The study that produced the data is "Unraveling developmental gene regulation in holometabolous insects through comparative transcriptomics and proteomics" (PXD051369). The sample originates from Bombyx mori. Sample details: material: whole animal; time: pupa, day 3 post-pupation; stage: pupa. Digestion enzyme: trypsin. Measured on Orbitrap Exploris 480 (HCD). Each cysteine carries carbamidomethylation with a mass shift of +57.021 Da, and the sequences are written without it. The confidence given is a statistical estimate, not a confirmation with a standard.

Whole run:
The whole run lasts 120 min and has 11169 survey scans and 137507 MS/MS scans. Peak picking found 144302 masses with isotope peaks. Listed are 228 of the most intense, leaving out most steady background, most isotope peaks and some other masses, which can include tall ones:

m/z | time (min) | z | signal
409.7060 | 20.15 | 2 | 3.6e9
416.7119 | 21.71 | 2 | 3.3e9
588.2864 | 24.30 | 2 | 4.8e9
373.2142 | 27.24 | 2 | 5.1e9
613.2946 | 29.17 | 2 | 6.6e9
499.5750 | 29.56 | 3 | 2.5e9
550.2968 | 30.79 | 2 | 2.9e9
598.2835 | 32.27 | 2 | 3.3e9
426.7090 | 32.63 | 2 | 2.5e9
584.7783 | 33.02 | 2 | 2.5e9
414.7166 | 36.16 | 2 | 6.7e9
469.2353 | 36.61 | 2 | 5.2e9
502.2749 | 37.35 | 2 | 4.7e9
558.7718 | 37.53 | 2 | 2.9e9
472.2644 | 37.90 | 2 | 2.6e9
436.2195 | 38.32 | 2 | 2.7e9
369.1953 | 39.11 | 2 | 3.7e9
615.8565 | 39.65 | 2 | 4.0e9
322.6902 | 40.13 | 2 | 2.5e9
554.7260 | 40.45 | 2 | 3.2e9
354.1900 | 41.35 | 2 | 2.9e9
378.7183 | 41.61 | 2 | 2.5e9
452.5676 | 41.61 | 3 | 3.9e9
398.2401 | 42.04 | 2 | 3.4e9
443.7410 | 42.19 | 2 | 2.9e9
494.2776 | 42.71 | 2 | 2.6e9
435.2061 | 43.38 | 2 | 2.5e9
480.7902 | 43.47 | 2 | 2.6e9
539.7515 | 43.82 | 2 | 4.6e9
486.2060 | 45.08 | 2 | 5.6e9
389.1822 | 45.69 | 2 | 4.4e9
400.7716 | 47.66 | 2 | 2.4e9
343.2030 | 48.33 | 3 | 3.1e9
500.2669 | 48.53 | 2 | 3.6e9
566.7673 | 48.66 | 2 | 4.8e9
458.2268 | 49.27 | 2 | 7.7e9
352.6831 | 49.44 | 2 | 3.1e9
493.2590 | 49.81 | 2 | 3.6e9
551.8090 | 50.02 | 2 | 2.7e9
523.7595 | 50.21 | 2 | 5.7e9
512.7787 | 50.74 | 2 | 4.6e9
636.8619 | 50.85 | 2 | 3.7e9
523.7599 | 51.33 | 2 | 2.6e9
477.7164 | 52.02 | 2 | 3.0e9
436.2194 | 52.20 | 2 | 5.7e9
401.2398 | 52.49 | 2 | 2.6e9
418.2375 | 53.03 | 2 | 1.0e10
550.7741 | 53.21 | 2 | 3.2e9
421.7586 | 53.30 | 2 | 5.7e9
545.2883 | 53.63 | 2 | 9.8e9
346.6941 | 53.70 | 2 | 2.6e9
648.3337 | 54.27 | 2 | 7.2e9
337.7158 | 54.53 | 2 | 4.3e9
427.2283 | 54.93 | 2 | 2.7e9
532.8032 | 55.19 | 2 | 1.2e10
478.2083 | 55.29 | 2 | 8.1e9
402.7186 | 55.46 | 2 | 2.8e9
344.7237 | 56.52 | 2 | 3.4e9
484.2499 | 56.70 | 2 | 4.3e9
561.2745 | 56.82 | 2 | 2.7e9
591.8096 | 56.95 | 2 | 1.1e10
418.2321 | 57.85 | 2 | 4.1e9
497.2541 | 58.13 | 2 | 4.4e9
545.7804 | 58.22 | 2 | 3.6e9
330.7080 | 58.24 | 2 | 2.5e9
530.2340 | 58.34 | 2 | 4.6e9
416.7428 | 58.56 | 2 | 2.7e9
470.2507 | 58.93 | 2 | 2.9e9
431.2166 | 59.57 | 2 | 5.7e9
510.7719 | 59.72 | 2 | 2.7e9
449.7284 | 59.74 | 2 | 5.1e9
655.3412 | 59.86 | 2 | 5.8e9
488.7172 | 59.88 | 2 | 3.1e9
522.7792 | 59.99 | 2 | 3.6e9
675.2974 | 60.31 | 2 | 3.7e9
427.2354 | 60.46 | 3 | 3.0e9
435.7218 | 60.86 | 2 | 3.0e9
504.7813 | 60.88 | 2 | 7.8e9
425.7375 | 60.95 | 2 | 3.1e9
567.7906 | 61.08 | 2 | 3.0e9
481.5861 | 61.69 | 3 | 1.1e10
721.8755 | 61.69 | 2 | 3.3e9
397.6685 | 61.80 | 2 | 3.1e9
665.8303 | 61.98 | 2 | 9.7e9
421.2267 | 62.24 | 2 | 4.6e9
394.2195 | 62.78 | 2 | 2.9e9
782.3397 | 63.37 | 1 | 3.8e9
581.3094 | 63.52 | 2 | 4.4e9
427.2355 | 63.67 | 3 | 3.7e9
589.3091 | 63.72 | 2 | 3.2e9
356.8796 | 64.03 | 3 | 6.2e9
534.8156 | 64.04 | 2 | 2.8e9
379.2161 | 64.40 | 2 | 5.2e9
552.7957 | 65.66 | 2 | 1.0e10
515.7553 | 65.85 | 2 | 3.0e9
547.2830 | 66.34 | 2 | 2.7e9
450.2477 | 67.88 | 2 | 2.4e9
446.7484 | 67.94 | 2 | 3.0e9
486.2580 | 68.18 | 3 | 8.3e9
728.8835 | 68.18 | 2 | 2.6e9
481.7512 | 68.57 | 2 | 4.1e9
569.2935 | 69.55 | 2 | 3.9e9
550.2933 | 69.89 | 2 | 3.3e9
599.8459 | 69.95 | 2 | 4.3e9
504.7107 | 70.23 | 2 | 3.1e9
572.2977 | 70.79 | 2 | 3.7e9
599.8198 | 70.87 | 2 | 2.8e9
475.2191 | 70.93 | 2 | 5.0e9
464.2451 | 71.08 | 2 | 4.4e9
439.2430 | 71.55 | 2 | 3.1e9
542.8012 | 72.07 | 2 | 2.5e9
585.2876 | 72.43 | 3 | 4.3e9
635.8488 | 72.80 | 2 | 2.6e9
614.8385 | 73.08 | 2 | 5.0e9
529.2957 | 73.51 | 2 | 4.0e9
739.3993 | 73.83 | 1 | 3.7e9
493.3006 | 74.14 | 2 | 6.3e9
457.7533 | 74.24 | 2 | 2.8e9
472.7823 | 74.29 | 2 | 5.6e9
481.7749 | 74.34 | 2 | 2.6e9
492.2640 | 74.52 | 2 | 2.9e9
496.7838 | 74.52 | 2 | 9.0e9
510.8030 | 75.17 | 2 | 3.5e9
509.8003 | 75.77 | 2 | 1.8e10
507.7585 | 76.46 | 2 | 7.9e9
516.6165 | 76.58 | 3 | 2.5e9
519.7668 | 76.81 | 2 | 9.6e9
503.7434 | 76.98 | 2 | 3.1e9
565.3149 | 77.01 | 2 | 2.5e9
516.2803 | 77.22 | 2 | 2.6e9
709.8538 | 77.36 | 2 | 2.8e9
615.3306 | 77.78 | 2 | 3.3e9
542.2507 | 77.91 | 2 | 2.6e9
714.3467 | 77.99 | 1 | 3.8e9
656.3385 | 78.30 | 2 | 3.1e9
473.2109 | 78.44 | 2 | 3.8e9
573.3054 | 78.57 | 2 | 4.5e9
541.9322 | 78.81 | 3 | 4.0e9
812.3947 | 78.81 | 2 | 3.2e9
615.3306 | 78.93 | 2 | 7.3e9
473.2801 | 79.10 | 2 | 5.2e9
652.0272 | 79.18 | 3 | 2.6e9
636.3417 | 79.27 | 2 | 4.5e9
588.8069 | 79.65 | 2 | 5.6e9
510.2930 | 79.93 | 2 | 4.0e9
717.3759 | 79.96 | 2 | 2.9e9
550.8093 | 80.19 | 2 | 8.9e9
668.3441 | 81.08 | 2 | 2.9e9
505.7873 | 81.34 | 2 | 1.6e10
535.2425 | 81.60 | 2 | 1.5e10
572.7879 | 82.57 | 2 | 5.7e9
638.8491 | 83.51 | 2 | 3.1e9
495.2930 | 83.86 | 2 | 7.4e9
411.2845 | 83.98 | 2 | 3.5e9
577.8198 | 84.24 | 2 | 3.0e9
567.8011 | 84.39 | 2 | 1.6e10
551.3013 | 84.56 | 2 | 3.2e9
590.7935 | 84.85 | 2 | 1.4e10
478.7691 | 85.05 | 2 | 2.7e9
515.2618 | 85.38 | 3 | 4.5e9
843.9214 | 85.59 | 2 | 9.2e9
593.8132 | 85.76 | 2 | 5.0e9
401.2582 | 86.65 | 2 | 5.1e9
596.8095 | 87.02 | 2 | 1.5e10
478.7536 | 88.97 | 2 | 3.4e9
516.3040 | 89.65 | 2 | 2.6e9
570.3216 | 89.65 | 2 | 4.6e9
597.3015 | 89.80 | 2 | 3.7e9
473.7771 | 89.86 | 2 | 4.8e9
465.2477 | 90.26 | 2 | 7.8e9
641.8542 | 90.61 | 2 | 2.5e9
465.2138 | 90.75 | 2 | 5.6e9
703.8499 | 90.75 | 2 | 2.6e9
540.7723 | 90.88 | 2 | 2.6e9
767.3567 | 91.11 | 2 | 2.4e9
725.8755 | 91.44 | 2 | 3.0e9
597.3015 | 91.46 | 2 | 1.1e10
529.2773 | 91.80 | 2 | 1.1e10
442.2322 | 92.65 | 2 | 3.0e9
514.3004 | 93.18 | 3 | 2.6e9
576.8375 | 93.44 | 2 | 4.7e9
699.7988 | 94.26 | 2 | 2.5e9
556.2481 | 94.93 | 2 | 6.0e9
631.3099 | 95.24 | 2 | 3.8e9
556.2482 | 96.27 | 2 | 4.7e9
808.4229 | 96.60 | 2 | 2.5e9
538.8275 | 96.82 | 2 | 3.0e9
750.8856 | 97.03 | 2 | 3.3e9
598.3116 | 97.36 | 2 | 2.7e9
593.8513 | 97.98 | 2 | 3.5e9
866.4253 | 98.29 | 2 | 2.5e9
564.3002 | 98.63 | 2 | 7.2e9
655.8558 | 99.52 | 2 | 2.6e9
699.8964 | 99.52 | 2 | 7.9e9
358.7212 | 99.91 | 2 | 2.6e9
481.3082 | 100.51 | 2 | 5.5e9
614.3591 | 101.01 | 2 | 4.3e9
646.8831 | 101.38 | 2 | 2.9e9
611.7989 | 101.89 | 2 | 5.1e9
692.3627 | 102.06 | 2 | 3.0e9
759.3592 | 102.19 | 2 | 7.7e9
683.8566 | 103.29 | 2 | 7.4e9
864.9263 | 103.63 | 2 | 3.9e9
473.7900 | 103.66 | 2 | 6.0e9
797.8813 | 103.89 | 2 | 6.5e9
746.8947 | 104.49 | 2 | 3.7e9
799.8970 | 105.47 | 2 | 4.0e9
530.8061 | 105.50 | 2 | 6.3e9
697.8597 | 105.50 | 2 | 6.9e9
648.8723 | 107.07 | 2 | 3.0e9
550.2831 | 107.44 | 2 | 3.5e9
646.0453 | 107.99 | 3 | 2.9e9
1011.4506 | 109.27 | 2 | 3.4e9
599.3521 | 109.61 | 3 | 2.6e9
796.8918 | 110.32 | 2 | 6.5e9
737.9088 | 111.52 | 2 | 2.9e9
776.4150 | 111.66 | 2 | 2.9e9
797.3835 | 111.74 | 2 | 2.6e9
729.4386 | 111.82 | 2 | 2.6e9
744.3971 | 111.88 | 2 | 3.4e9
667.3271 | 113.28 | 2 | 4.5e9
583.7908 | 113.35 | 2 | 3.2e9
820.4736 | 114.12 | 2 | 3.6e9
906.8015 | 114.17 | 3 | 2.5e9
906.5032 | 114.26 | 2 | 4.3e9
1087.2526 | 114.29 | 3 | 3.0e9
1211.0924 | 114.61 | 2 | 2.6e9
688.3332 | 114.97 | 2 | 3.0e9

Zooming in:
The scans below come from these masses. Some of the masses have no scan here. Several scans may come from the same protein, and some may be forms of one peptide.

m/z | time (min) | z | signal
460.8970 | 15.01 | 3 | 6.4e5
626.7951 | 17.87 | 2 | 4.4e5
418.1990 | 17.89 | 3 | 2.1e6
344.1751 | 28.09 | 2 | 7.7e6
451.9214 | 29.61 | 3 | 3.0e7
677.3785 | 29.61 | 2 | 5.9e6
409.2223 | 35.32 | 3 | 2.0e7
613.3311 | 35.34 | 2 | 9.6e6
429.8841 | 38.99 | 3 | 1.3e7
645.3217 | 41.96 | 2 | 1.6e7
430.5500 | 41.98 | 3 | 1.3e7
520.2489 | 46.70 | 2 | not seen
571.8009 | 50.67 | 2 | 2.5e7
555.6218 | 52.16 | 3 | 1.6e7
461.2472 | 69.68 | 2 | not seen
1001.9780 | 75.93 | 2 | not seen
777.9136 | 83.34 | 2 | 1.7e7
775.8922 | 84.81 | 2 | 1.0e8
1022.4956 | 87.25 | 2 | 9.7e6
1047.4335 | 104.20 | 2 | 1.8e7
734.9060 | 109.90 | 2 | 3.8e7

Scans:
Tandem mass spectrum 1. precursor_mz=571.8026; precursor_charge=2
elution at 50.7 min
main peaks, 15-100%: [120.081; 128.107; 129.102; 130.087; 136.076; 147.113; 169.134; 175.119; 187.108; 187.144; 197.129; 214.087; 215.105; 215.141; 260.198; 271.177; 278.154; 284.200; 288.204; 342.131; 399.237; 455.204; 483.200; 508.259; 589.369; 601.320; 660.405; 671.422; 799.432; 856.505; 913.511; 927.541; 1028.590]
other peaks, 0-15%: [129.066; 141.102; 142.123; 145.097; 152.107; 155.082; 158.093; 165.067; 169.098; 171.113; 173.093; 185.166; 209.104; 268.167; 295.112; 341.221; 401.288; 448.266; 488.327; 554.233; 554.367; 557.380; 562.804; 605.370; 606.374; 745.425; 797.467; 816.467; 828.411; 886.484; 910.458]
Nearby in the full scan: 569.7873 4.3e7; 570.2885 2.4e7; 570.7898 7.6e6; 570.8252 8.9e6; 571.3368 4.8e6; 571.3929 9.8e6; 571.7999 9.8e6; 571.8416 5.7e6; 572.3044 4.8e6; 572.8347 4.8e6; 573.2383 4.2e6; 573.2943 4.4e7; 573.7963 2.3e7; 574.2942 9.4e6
Likeliest peptide: [Gln->pyro-Glu]-QAYHATTVIR
How sure: very strong, 99%
Explained peaks:
175.119	y(1)+ +R
288.204	y(2)+ +I
589.369	y(5)+ +TTV
660.405	y(6)+ +A
797.467	y(7)+ +H
399.237	y(7)++
483.200	b(4)+
554.233	b(5)+ +A
158.093	y(1)-NH3+
271.177	y(2)-NH3+
165.067	b(2)-H2O+
155.082	a(2)+
455.204	a(4)+
136.076	imm. Y

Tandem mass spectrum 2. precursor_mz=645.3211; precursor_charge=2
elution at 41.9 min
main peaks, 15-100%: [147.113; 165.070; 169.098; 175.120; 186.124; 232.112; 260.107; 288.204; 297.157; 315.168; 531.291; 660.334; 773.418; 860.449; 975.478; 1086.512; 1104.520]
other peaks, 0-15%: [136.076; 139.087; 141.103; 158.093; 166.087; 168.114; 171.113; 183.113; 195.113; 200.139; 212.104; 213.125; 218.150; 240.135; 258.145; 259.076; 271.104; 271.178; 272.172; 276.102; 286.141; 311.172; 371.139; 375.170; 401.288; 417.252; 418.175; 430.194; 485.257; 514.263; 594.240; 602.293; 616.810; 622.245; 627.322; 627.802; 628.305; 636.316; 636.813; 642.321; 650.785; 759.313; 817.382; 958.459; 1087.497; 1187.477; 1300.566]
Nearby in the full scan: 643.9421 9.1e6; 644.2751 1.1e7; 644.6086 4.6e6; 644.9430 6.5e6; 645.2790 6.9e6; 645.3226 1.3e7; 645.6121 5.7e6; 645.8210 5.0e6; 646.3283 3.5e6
Likeliest peptide: GKEDSLENEIR
How sure: very strong, 99%
Explained peaks:
175.120	y(1)+ +R
288.204	y(2)+ +I
531.291	y(4)+ +NE
660.334	y(5)+ +E
773.418	y(6)+ +L
860.449	y(7)+ +S
975.478	y(8)+ +D
1104.520	y(9)+ +E
616.810	y(10)++ +K
186.124	b(2)+ +GK
315.168	b(3)+ +E
430.194	b(4)+ +D
158.093	y(1)-NH3+
271.178	y(2)-NH3+
514.263	y(4)-NH3+
642.321	y(5)-H2O+
958.459	y(8)-NH3+
1086.512	y(9)-H2O+
1087.497	y(9)-NH3+
168.114	b(2)-H2O+
169.098	b(2)-NH3+
297.157	b(3)-H2O+
636.316	p-H2O++
636.813	p-NH3++
240.135	int. KE-H2O
258.145	int. KE

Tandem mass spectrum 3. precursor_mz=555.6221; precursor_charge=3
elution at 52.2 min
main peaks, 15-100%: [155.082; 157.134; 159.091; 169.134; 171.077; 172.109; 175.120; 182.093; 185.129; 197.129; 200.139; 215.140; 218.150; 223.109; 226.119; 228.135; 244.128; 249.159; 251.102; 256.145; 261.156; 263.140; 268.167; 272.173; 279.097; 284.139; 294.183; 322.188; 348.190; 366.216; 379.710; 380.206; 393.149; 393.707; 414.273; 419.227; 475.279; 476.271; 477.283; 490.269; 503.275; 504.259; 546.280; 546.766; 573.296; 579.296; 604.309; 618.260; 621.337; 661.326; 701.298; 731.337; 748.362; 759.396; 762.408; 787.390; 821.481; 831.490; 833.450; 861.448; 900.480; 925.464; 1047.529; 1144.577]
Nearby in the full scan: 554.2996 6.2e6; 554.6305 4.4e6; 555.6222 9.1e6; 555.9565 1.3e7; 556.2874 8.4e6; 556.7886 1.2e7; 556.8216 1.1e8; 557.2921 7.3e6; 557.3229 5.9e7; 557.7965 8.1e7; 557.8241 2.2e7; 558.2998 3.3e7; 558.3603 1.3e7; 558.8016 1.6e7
Likeliest peptide: QALAHPWISGNAASNK
How sure: very strong, 99%
Explained peaks:
261.156	y(2)+ +NK
348.190	y(3)+ +S
419.227	y(4)+ +A
490.269	y(5)+ +A
604.309	y(6)+ +N
661.326	y(7)+ +G
748.362	y(8)+ +S
861.448	y(9)+ +I
1047.529	y(10)+ +W
1144.577	y(11)+ +P
244.128	y(2)-NH3+
731.337	y(8)-NH3+
182.093	b(2)-H2O+
366.216	b(4)-H2O+
503.275	b(5)-H2O+
504.259	b(5)-NH3+
787.390	b(7)-NH3+
393.707	b(7)-H2O++
900.480	b(8)-NH3+
579.296	b(11)-H2O++
172.109	a(2)+
322.188	int. LAH
159.091	imm. W

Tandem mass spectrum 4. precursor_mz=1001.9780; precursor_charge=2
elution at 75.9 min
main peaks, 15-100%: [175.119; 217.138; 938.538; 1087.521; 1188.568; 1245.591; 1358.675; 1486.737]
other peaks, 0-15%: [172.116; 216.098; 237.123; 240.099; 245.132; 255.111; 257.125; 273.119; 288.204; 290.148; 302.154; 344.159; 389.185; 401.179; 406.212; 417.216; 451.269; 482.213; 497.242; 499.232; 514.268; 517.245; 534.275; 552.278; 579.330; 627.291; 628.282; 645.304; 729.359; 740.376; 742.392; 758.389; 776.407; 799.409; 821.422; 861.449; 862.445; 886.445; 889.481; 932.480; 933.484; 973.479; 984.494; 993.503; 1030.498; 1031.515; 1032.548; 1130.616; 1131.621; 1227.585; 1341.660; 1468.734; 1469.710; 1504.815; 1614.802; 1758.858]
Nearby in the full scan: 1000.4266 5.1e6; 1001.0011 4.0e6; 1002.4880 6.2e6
Likeliest peptide: MIGSQQLGTGGSSGYQYLR
How sure: strong, 90%
Explained peaks:
175.119	y(1)+ +R
288.204	y(2)+ +L
451.269	y(3)+ +Y
579.330	y(4)+ +Q
742.392	y(5)+ +Y
799.409	y(6)+ +G
886.445	y(7)+ +S
1087.521	y(10)+ +GGS
1188.568	y(11)+ +T
1245.591	y(12)+ +G
1358.675	y(13)+ +L
1486.737	y(14)+ +Q
1614.802	y(15)+ +Q
1758.858	y(17)+ +GS
245.132	b(2)+ +MI
302.154	b(3)+ +G
389.185	b(4)+ +S
517.245	b(5)+ +Q
645.304	b(6)+ +Q
758.389	b(7)+ +L
973.479	b(10)+ +GTG
1030.498	b(11)+ +G
1227.585	y(12)-H2O+
1341.660	y(13)-NH3+
1468.734	y(14)-H2O+
1469.710	y(14)-NH3+
499.232	b(5)-H2O+
627.291	b(6)-H2O+
628.282	b(6)-NH3+
740.376	b(7)-H2O+
217.138	a(2)+
216.098	int. SQ
255.111	int. GSQ-H2O
257.125	int. QQ
273.119	int. GSQ
344.159	int. SQQ
401.179	int. GSQQ

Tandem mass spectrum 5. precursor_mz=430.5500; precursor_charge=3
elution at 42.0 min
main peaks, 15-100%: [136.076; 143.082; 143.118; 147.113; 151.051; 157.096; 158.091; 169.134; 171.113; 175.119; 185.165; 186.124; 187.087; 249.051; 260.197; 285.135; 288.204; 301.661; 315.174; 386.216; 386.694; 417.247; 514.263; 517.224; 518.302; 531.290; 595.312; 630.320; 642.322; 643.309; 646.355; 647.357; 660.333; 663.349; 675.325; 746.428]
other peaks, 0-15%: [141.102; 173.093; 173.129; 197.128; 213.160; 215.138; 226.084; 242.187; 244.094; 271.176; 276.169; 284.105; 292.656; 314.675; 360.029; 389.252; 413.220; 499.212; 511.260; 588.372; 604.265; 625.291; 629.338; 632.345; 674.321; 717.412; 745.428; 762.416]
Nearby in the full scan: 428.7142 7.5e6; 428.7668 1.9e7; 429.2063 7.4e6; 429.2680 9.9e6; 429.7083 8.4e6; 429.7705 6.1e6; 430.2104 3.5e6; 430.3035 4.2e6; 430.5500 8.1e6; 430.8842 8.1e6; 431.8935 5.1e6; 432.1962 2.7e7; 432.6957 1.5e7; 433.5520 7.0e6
Same neutral mass as scan 2, at another charge and at about the same time. Recurring here: scan 2's b(2)+, y(1)+, y(2)+, y(4)+ and y(5)+.
Likeliest peptide: GKEDSLENEIR
How sure: very strong, 99%
Explained peaks:
175.119	y(1)+ +R
288.204	y(2)+ +I
417.247	y(3)+ +E
531.290	y(4)+ +N
660.333	y(5)+ +E
186.124	b(2)+ +GK
517.224	b(5)+ +EDS
158.091	y(1)-NH3+
271.176	y(2)-NH3+
514.263	y(4)-NH3+
642.322	y(5)-H2O+
643.309	y(5)-NH3+
499.212	b(5)-H2O+

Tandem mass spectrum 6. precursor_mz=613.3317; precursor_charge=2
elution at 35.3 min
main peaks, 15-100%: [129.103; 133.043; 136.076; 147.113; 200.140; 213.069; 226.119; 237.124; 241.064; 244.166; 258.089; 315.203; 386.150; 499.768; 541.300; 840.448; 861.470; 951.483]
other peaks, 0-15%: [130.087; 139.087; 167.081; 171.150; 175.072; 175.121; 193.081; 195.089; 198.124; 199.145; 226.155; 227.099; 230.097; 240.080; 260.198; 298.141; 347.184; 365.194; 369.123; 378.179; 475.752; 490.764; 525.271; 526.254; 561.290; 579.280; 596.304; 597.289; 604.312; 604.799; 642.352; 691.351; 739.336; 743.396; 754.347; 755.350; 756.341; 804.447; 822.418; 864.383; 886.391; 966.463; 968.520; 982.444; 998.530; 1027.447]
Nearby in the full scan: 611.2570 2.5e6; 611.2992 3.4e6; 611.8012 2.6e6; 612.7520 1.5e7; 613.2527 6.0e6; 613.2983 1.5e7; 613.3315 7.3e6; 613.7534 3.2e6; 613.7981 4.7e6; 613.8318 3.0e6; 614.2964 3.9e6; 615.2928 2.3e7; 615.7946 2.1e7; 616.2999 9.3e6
Likeliest peptide: NIHGTVSEQLK
How sure: very strong, 99%
Explained peaks:
147.113	y(1)+ +K
260.198	y(2)+ +L
804.447	y(7)+
861.470	y(8)+ +G
998.530	y(9)+ +H
499.768	y(9)++
365.194	b(3)+ +NIH
966.463	b(9)+
129.103	y(1)-H2O+
130.087	y(1)-NH3+
490.764	y(9)-H2O++
347.184	b(3)-H2O+
691.351	b(7)-H2O+
200.140	a(2)+
Likely co-fragmented peptide: CPQPTTPEAPK, 2+, precursor 613.30. Ions: y(2)+ 244.166, b(2)+ 258.089, y(3)+ 315.203, b(3)+ 386.150, y(5)+ 541.300, y(6)+ 642.352, y(7)+ 743.396, y(8)+ 840.448

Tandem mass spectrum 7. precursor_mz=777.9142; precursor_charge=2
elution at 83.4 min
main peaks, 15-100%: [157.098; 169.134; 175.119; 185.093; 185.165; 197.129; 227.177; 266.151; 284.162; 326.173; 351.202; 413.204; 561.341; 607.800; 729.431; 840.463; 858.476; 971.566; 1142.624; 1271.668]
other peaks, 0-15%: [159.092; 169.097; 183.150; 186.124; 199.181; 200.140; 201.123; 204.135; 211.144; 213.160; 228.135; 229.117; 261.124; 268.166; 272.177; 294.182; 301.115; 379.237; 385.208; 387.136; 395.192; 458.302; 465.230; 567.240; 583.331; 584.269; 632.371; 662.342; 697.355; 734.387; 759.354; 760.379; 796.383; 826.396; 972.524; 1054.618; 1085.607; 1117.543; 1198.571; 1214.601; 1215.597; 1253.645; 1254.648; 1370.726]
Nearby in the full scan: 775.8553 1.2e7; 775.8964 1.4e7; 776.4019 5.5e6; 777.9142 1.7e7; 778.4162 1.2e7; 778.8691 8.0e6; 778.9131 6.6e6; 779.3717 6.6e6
Likeliest peptide: SPVEGNLEPAPIGFK
How sure: very strong, 99%
Explained peaks:
294.182	y(2)+ +FK
351.202	y(3)+ +G
561.341	y(5)+ +PI
729.431	y(7)+ +PA
858.476	y(8)+ +E
971.566	y(9)+ +L
1085.607	y(10)+ +N
1142.624	y(11)+ +G
1271.668	y(12)+ +E
1370.726	y(13)+ +V
185.093	b(2)+ +SP
284.162	b(3)+ +V
413.204	b(4)+ +E
584.269	b(6)+ +GN
697.355	b(7)+ +L
826.396	b(8)+ +E
840.463	y(8)-H2O+
1253.645	y(12)-H2O+
1254.648	y(12)-NH3+
266.151	b(3)-H2O+
395.192	b(4)-H2O+
567.240	b(6)-NH3+
157.098	a(2)+
385.208	a(4)+
169.097	int. PA
169.134	int. PV-CO
183.150	int. PI-CO
197.129	int. PV
200.140	int. NL-CO
201.123	int. VE-CO
211.144	int. PI
228.135	int. NL
229.117	int. VE
268.166	int. PIG
301.115	int. EGN
326.173	int. PVE
379.237	int. PAPI

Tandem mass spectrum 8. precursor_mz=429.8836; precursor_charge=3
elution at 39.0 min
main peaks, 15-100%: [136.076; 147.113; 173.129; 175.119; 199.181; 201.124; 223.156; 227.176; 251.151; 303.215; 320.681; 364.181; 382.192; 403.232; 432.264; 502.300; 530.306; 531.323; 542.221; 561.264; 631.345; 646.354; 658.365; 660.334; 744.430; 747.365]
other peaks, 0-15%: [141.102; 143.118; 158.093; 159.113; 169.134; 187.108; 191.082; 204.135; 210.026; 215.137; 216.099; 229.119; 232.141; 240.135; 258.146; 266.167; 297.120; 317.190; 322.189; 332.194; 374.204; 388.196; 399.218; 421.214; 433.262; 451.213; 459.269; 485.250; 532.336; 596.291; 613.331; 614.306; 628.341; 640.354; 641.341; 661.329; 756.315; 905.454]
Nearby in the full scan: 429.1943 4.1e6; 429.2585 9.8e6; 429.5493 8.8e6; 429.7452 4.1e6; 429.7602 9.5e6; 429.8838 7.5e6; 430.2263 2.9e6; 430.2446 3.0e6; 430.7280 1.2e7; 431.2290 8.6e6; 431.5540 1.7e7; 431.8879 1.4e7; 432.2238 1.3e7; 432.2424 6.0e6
Likeliest peptide: HLMCVDVEKR isolated at M+1
How sure: very strong, 99%
Explained peaks:
175.119	y(1)+ +R
303.215	y(2)+ +K
531.323	y(4)+ +VE
266.167	y(4)++
646.354	y(5)+ +D
905.454	y(7)+ +CV
251.151	b(2)+ +HL
382.192	b(3)+ +M
542.221	b(4)+ +C
756.315	b(6)+ +VD
158.093	y(1)-NH3+
628.341	y(5)-H2O+
364.181	b(3)-H2O+
223.156	a(2)+

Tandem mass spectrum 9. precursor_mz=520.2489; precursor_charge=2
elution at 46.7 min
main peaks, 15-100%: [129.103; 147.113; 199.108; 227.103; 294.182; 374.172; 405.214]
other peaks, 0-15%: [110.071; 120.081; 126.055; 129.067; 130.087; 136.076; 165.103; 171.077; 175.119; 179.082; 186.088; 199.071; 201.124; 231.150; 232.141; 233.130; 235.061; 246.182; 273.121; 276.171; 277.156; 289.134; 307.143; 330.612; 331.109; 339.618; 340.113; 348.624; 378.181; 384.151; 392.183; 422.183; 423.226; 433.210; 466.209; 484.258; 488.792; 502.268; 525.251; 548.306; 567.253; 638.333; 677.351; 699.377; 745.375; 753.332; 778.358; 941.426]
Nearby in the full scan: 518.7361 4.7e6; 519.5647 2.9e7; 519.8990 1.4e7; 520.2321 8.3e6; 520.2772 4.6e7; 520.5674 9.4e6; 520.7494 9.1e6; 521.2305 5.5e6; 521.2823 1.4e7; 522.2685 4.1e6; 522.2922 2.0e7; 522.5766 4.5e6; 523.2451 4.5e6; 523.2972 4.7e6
Likeliest peptide: ESGQLFACK
How sure: strong, 90%
Explained peaks:
147.113	y(1)+ +K
307.143	y(2)+ +C
378.181	y(3)+ +A
525.251	y(4)+ +F
638.333	y(5)+ +L
129.103	y(1)-H2O+
130.087	y(1)-NH3+
289.134	y(2)-H2O+
199.071	b(2)-H2O+
384.151	b(4)-H2O+
120.081	imm. F

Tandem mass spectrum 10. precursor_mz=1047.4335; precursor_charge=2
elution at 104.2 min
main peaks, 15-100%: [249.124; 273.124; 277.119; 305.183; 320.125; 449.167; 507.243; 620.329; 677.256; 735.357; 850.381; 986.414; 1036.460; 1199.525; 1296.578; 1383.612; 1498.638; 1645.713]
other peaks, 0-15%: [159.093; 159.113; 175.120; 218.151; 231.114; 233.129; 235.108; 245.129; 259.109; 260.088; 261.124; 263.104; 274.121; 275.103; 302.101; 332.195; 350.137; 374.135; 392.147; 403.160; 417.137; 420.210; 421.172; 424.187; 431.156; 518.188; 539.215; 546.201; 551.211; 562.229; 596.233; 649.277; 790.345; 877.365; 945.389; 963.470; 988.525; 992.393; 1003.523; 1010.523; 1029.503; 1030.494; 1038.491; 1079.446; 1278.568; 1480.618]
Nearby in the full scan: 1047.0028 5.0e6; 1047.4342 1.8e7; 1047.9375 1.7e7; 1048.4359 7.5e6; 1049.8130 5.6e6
Likeliest peptide: GDFEFDSPYWDDISDSAK
How sure: very strong, 99%
Explained peaks:
218.151	y(2)+ +AK
305.183	y(3)+ +S
420.210	y(4)+ +D
507.243	y(5)+ +S
620.329	y(6)+ +I
735.357	y(7)+ +D
850.381	y(8)+ +D
1036.460	y(9)+ +W
1199.525	y(10)+ +Y
1296.578	y(11)+ +P
1383.612	y(12)+ +S
1498.638	y(13)+ +D
1645.713	y(14)+ +F
320.125	b(3)+ +GDF
449.167	b(4)+ +E
596.233	b(5)+ +F
1278.568	y(11)-H2O+
1480.618	y(13)-H2O+
431.156	b(4)-H2O+
421.172	a(4)+
233.129	int. PY-CO
235.108	int. DF-CO
249.124	int. FE-CO
259.109	int. FE-H2O
261.124	int. PY
263.104	int. DF
277.119	int. FE
350.137	int. FDS
374.135	int. DFE-H2O
392.147	int. DFE
424.187	int. FEF
539.215	int. DFEF
562.229	int. PYWD
677.256	int. PYWDD
790.345	int. PYWDDI
159.093	imm. W

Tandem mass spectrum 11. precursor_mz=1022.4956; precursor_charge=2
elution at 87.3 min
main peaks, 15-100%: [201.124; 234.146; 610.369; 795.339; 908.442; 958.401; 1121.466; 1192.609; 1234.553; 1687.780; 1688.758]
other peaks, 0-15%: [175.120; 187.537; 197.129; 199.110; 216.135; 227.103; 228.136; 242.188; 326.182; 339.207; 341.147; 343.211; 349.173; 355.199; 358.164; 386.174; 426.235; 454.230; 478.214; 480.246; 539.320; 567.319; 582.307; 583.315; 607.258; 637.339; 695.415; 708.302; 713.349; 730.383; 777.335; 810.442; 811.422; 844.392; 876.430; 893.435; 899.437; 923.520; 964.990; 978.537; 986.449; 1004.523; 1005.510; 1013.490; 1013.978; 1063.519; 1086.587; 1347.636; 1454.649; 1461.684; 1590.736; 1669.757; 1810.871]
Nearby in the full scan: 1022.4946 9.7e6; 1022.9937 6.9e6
Likeliest peptide: DLKPENLLYYSTEEDSK
How sure: very strong, 99%
Explained peaks:
234.146	y(2)+ +SK
349.173	y(3)+ +D
478.214	y(4)+ +E
607.258	y(5)+ +E
708.302	y(6)+ +T
795.339	y(7)+ +S
958.401	y(8)+ +Y
1121.466	y(9)+ +Y
1234.553	y(10)+ +L
1347.636	y(11)+ +L
1461.684	y(12)+ +N
1590.736	y(13)+ +E
1687.780	y(14)+ +P
844.392	y(14)++
908.442	y(15)++ +K
964.990	y(16)++ +L
583.315	b(5)+
810.442	b(7)+ +NL
923.520	b(8)+ +L
1086.587	b(9)+ +Y
1810.871	b(15)+
216.135	y(2)-H2O+
777.335	y(7)-H2O+
1669.757	y(14)-H2O+
899.437	y(15)-H2O++
339.207	b(3)-H2O+
201.124	a(2)+
1013.490	p-H2O++
1013.978	p-NH3++
199.110	int. PE-CO
227.103	int. PE
228.136	int. NL
242.188	int. LK
341.147	int. PEN
355.199	int. KPE
454.230	int. PENL
567.319	int. PENLL
730.383	int. PENLLY

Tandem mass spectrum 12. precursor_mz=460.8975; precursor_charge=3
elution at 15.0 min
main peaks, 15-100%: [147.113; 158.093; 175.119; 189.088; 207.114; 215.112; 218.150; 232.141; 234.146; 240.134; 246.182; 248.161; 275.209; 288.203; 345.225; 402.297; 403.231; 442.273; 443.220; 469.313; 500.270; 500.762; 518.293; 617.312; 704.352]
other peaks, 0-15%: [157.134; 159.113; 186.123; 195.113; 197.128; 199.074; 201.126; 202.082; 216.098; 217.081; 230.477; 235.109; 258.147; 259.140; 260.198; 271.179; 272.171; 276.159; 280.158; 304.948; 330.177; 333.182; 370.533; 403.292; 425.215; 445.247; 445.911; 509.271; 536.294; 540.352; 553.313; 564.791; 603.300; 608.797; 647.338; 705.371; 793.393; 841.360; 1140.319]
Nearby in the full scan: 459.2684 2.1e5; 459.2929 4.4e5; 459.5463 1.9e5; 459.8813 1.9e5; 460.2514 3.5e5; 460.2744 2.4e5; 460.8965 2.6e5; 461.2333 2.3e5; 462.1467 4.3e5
Likeliest peptide: FSEQGKGEGGEKK
How sure: very strong, 99%
Explained peaks:
147.113	y(1)+ +K
275.209	y(2)+ +K
518.293	y(5)+ +GGE
647.338	y(6)+ +E
704.352	y(7)+ +G
445.247	y(9)++ +GK
509.271	y(10)++ +Q
617.312	y(12)++ +SE
235.109	b(2)+ +FS
500.270	y(10)-H2O++
500.762	y(10)-NH3++
564.791	y(11)-H2O++
608.797	y(12)-NH3++
207.114	a(2)+

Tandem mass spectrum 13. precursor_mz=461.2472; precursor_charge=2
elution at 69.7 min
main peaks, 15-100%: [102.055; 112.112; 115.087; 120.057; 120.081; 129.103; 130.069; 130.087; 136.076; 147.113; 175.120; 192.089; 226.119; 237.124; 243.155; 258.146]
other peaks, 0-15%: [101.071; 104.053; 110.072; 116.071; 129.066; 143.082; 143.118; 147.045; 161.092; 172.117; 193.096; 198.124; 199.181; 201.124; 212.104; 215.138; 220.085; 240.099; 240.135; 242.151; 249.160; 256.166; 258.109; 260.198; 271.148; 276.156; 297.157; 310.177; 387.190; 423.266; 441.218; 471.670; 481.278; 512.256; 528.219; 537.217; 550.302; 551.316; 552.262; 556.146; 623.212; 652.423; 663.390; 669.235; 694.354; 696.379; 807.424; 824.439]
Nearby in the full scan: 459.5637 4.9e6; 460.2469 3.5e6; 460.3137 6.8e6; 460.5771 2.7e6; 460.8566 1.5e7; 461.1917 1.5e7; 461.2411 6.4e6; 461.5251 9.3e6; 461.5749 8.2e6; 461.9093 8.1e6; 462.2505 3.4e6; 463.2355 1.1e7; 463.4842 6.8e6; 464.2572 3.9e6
Likeliest peptide: PQAIAMYK
How sure: very strong, 99%
Explained peaks:
147.113	y(1)+ +K
310.177	y(2)+ +Y
441.218	y(3)+ +M
512.256	y(4)+ +A
696.379	y(6)+ +AI
824.439	y(7)+ +Q
226.119	b(2)+ +PQ
297.157	b(3)+ +A
481.278	b(5)+ +IA
129.103	y(1)-H2O+
130.087	y(1)-NH3+
198.124	a(2)+
256.166	int. AIA
101.071	imm. Q
104.053	imm. M
136.076	imm. Y

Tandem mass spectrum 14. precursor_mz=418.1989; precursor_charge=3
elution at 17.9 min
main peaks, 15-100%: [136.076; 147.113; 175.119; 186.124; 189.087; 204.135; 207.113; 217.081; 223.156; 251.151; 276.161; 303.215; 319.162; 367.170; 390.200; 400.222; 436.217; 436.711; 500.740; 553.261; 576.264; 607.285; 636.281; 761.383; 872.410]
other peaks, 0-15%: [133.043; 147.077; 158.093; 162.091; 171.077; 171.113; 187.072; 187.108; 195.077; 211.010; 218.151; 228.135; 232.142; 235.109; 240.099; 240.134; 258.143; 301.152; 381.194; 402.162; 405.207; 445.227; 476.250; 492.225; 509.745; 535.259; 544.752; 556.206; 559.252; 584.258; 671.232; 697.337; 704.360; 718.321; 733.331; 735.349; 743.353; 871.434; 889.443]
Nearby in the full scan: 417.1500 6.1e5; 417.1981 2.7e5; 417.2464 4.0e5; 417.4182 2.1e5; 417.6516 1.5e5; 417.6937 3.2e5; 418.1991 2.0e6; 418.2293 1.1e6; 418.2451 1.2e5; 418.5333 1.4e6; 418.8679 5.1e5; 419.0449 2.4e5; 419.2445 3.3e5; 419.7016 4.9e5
Against scan 12, this peptide measures about 128.10 Da lighter. Recurring here: that scan's b(2)+ and y(1)+. Moved by the same mass, divided by the ion's charge: that scan's y(5)+ to 390.200 (y(4)+ here), y(7)+ to 576.264 (y(6)+ here), y(9)++ to 381.194 (y(8)++ here), y(10)++ to 445.227 (y(9)++ here), y(12)++ to 553.261 (y(11)++ here).
Likeliest peptide: FSEQGKGEGGEK
How sure: very strong, 99%
Explained peaks:
147.113	y(1)+ +K
390.200	y(4)+ +GGE
576.264	y(6)+ +GE
704.360	y(7)+ +K
761.383	y(8)+ +G
381.194	y(8)++
889.443	y(9)+ +Q
445.227	y(9)++
509.745	y(10)++ +E
553.261	y(11)++ +S
235.109	b(2)+ +FS
258.143	y(2)-H2O+
871.434	y(9)-H2O+
872.410	y(9)-NH3+
436.217	y(9)-H2O++
436.711	y(9)-NH3++
500.740	y(10)-H2O++
544.752	y(11)-NH3++
207.113	a(2)+
186.124	int. GK
187.072	int. GE
189.087	int. SE-CO
217.081	int. SE
402.162	int. SEQG

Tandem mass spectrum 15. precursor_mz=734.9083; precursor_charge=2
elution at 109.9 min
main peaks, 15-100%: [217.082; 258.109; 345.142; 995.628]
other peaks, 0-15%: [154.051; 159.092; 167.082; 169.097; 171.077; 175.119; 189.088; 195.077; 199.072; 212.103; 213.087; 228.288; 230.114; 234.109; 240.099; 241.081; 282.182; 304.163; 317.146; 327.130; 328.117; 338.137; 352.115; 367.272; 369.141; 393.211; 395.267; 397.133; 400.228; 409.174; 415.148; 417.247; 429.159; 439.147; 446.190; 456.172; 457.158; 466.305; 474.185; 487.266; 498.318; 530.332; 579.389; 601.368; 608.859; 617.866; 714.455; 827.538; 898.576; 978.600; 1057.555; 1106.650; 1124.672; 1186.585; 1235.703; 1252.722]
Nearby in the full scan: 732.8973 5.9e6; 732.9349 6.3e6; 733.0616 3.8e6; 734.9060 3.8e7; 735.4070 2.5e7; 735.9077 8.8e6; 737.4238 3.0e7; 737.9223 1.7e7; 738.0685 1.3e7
Likeliest peptide: SEQEPALLALIER
How sure: very strong, 99%
Explained peaks:
175.119	y(1)+ +R
304.163	y(2)+ +E
417.247	y(3)+ +I
530.332	y(4)+ +L
601.368	y(5)+ +A
714.455	y(6)+ +L
827.538	y(7)+ +L
898.576	y(8)+ +A
995.628	y(9)+ +P
498.318	y(9)++
1124.672	y(10)+ +E
1252.722	y(11)+ +Q
217.082	b(2)+ +SE
345.142	b(3)+ +Q
474.185	b(4)+ +E
978.600	y(9)-NH3+
1235.703	y(11)-NH3+
617.866	y(11)-H2O++
199.072	b(2)-H2O+
327.130	b(3)-H2O+
328.117	b(3)-NH3+
456.172	b(4)-H2O+
457.158	b(4)-NH3+
189.088	a(2)+
317.146	a(3)+
446.190	a(4)+
169.097	int. PA
230.114	int. EQ-CO
240.099	int. EQ-H2O
258.109	int. EQ
282.182	int. PAL
395.267	int. PALL
466.305	int. PALLA
579.389	int. PALLAL

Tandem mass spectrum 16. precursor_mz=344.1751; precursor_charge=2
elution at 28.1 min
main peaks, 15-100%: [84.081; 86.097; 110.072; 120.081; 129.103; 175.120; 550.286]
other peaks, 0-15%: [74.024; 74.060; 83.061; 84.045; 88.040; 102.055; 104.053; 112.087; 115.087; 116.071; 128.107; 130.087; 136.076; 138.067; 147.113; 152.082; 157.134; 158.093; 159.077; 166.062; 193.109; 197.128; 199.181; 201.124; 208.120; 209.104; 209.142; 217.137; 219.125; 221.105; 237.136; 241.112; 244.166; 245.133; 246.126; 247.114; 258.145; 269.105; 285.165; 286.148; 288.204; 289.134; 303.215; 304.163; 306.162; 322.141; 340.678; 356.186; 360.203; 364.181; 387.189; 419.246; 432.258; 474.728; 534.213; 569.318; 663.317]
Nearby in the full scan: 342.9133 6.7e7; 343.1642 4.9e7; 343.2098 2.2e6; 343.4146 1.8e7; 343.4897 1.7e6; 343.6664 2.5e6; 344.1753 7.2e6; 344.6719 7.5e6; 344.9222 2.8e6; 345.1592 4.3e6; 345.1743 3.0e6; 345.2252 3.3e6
Likeliest peptide: no confident match

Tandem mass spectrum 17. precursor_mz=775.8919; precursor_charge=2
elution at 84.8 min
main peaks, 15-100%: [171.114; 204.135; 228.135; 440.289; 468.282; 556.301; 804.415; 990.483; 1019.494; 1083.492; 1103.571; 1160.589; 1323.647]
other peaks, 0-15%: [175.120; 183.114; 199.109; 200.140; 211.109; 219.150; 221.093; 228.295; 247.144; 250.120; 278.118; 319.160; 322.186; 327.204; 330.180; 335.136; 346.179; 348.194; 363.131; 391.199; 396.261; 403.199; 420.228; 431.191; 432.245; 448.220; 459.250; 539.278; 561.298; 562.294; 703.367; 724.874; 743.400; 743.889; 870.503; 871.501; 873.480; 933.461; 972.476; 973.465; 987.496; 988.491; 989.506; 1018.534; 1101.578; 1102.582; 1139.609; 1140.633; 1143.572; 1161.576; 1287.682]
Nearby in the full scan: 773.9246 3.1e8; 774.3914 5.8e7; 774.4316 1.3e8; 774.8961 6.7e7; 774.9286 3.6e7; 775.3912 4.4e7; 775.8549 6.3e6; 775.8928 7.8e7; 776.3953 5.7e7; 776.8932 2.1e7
Likeliest peptide: LNYGLGETFPHFR
How sure: moderate, 75%
Explained peaks:
175.120	y(1)+ +R
322.186	y(2)+ +F
459.250	y(3)+ +H
556.301	y(4)+ +P
703.367	y(5)+ +F
804.415	y(6)+ +T
933.461	y(7)+ +E
990.483	y(8)+ +G
1103.571	y(9)+ +L
1160.589	y(10)+ +G
1323.647	y(11)+ +Y
228.135	b(2)+ +LN
391.199	b(3)+ +Y
448.220	b(4)+ +G
539.278	y(4)-NH3+
972.476	y(8)-H2O+
1143.572	y(10)-NH3+
211.109	b(2)-NH3+
431.191	b(4)-NH3+
200.140	a(2)+
420.228	a(4)+
171.114	int. GL
221.093	int. YG
335.136	int. NYG
346.179	int. TFP

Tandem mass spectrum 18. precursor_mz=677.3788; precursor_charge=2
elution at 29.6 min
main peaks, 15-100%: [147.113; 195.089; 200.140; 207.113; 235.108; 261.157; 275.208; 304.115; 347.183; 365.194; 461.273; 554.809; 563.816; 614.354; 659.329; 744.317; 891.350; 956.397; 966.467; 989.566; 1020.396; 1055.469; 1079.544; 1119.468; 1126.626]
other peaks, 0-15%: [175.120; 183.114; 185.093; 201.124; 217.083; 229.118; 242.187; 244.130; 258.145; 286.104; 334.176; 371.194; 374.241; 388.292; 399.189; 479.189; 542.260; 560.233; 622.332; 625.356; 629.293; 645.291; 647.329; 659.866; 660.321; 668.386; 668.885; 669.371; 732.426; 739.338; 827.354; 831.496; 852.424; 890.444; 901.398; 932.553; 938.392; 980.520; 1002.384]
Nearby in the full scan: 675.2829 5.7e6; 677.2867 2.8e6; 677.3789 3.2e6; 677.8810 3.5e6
Relative to scan 6, the neutral mass is about 128.09 Da heavier. Recurring here: scan 6's b(3)+, b(9)+ and y(1)+. Moved by the same mass, divided by the ion's charge: that scan's y(2)+ to 388.292 (y(3)+ here), y(8)+ to 989.566 (y(9)+ here), y(9)+ to 1126.626 (y(10)+ here), y(9)++ to 563.816 (y(10)++ here).
Likeliest peptide: NIHGTVSEQLKK
How sure: very strong, 99%
Explained peaks:
147.113	y(1)+ +K
275.208	y(2)+ +K
388.292	y(3)+ +L
732.426	y(6)+ +SEQ
831.496	y(7)+ +V
989.566	y(9)+ +GT
1126.626	y(10)+ +H
563.816	y(10)++
365.194	b(3)+ +NIH
622.332	b(6)+ +GTV
966.467	b(9)+ +SEQ
1079.544	b(10)+ +L
554.809	y(10)-H2O++
347.183	b(3)-H2O+
200.140	a(2)+
258.145	int. GTV
371.194	int. EQL

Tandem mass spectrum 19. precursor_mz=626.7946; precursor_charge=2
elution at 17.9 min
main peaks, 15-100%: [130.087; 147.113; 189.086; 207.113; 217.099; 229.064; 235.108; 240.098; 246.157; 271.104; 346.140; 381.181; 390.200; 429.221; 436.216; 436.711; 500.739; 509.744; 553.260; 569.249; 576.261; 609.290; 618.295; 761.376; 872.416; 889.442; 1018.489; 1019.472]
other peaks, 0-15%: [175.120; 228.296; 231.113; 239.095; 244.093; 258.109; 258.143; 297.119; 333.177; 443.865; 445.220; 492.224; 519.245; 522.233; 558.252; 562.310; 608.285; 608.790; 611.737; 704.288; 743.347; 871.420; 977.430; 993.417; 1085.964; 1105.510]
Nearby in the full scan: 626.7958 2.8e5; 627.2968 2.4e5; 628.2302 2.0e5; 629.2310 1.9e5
Same neutral mass as scan 14, at another charge and at about the same time. The peaks in common include that scan's y(1)+, y(4)+, y(6)+, y(8)+, y(9)+, y(9)++, y(10)++ and y(11)++.
Likeliest peptide: FSEQGKGEGGEK
How sure: very strong, 99%
Explained peaks:
147.113	y(1)+ +K
333.177	y(3)+ +GE
390.200	y(4)+ +G
519.245	y(5)+ +E
576.261	y(6)+ +G
761.376	y(8)+ +GK
889.442	y(9)+ +Q
445.220	y(9)++
1018.489	y(10)+ +E
509.744	y(10)++
1105.510	y(11)+ +S
553.260	y(11)++
235.108	b(2)+ +FS
977.430	b(10)+
130.087	y(1)-NH3+
258.143	y(2)-H2O+
558.252	y(6)-H2O+
871.420	y(9)-H2O+
872.416	y(9)-NH3+
436.216	y(9)-H2O++
436.711	y(9)-NH3++
500.739	y(10)-H2O++
217.099	b(2)-H2O+
346.140	b(3)-H2O+
207.113	a(2)+
240.098	int. EQ-H2O
244.093	int. GEG
258.109	int. EQ

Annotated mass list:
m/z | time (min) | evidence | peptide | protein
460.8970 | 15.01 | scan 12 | FSEQGKGEGGEKK | Protein kinase domain-containing protein (A0A8R2AMK9)
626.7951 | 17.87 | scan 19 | FSEQGKGEGGEK | Protein kinase domain-containing protein (A0A8R2AMK9)
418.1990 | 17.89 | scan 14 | FSEQGKGEGGEK | Protein kinase domain-containing protein (A0A8R2AMK9)
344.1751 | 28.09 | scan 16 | unlabelled | -
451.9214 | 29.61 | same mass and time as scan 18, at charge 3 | NIHGTVSEQLKK | Protein kinase domain-containing protein (A0A8R2AMK9)
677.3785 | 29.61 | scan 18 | NIHGTVSEQLKK | Protein kinase domain-containing protein (A0A8R2AMK9)
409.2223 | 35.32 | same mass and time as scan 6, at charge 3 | NIHGTVSEQLK | Protein kinase domain-containing protein (A0A8R2AMK9)
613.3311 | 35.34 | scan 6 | NIHGTVSEQLK | Protein kinase domain-containing protein (A0A8R2AMK9)
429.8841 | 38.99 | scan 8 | HLMCVDVEKR isolated at M+1 | Protein kinase domain-containing protein (A0A8R2AMK9)
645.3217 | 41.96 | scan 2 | GKEDSLENEIR | Protein kinase domain-containing protein (A0A8R2AMK9)
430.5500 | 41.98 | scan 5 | GKEDSLENEIR | Protein kinase domain-containing protein (A0A8R2AMK9)
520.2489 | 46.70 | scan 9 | ESGQLFACK | Protein kinase domain-containing protein (A0A8R2AMK9)
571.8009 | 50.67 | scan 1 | [Gln->pyro-Glu]-QAYHATTVIR | Protein kinase domain-containing protein (A0A8R2AMK9)
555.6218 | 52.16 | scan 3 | QALAHPWISGNAASNK | Protein kinase domain-containing protein (A0A8R2AMK9)
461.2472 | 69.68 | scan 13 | PQAIAMYK | Eukaryotic translation initiation factor 3 subunit H (Q9GV27)
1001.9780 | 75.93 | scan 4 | MIGSQQLGTGGSSGYQYLR | Tryptophan 2,3-dioxygenase (A0A8R2AJR5)
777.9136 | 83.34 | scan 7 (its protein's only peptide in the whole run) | SPVEGNLEPAPIGFK | Uncharacterized protein (A0A8R2HR56) (rests on one peptide)
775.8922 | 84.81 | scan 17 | LNYGLGETFPHFR (uncertain) | -
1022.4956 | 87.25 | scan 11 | DLKPENLLYYSTEEDSK | Protein kinase domain-containing protein (A0A8R2AMK9)
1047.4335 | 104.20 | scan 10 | GDFEFDSPYWDDISDSAK | Protein kinase domain-containing protein (A0A8R2AMK9)
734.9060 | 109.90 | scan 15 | SEQEPALLALIER | Tryptophan 2,3-dioxygenase (A0A8R2AJR5)

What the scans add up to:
- Scans 1, 2, 3, 5, 6, 8, 9, 10, 11, 12, 14, 18 and 19: 11 peptides of Protein kinase domain-containing protein (101744568, A0A8R2AMK9). These scans cover residues 51-59, 68-78, 83-95, 165-181, 256-273, 278-287, 292-319 and 328-337 of its 360 residues.
- Scans 4 and 15: 2 peptides of Tryptophan 2,3-dioxygenase (A0A8R2AJR5). These scans cover residues 181-193 and 321-339 of its 401 residues.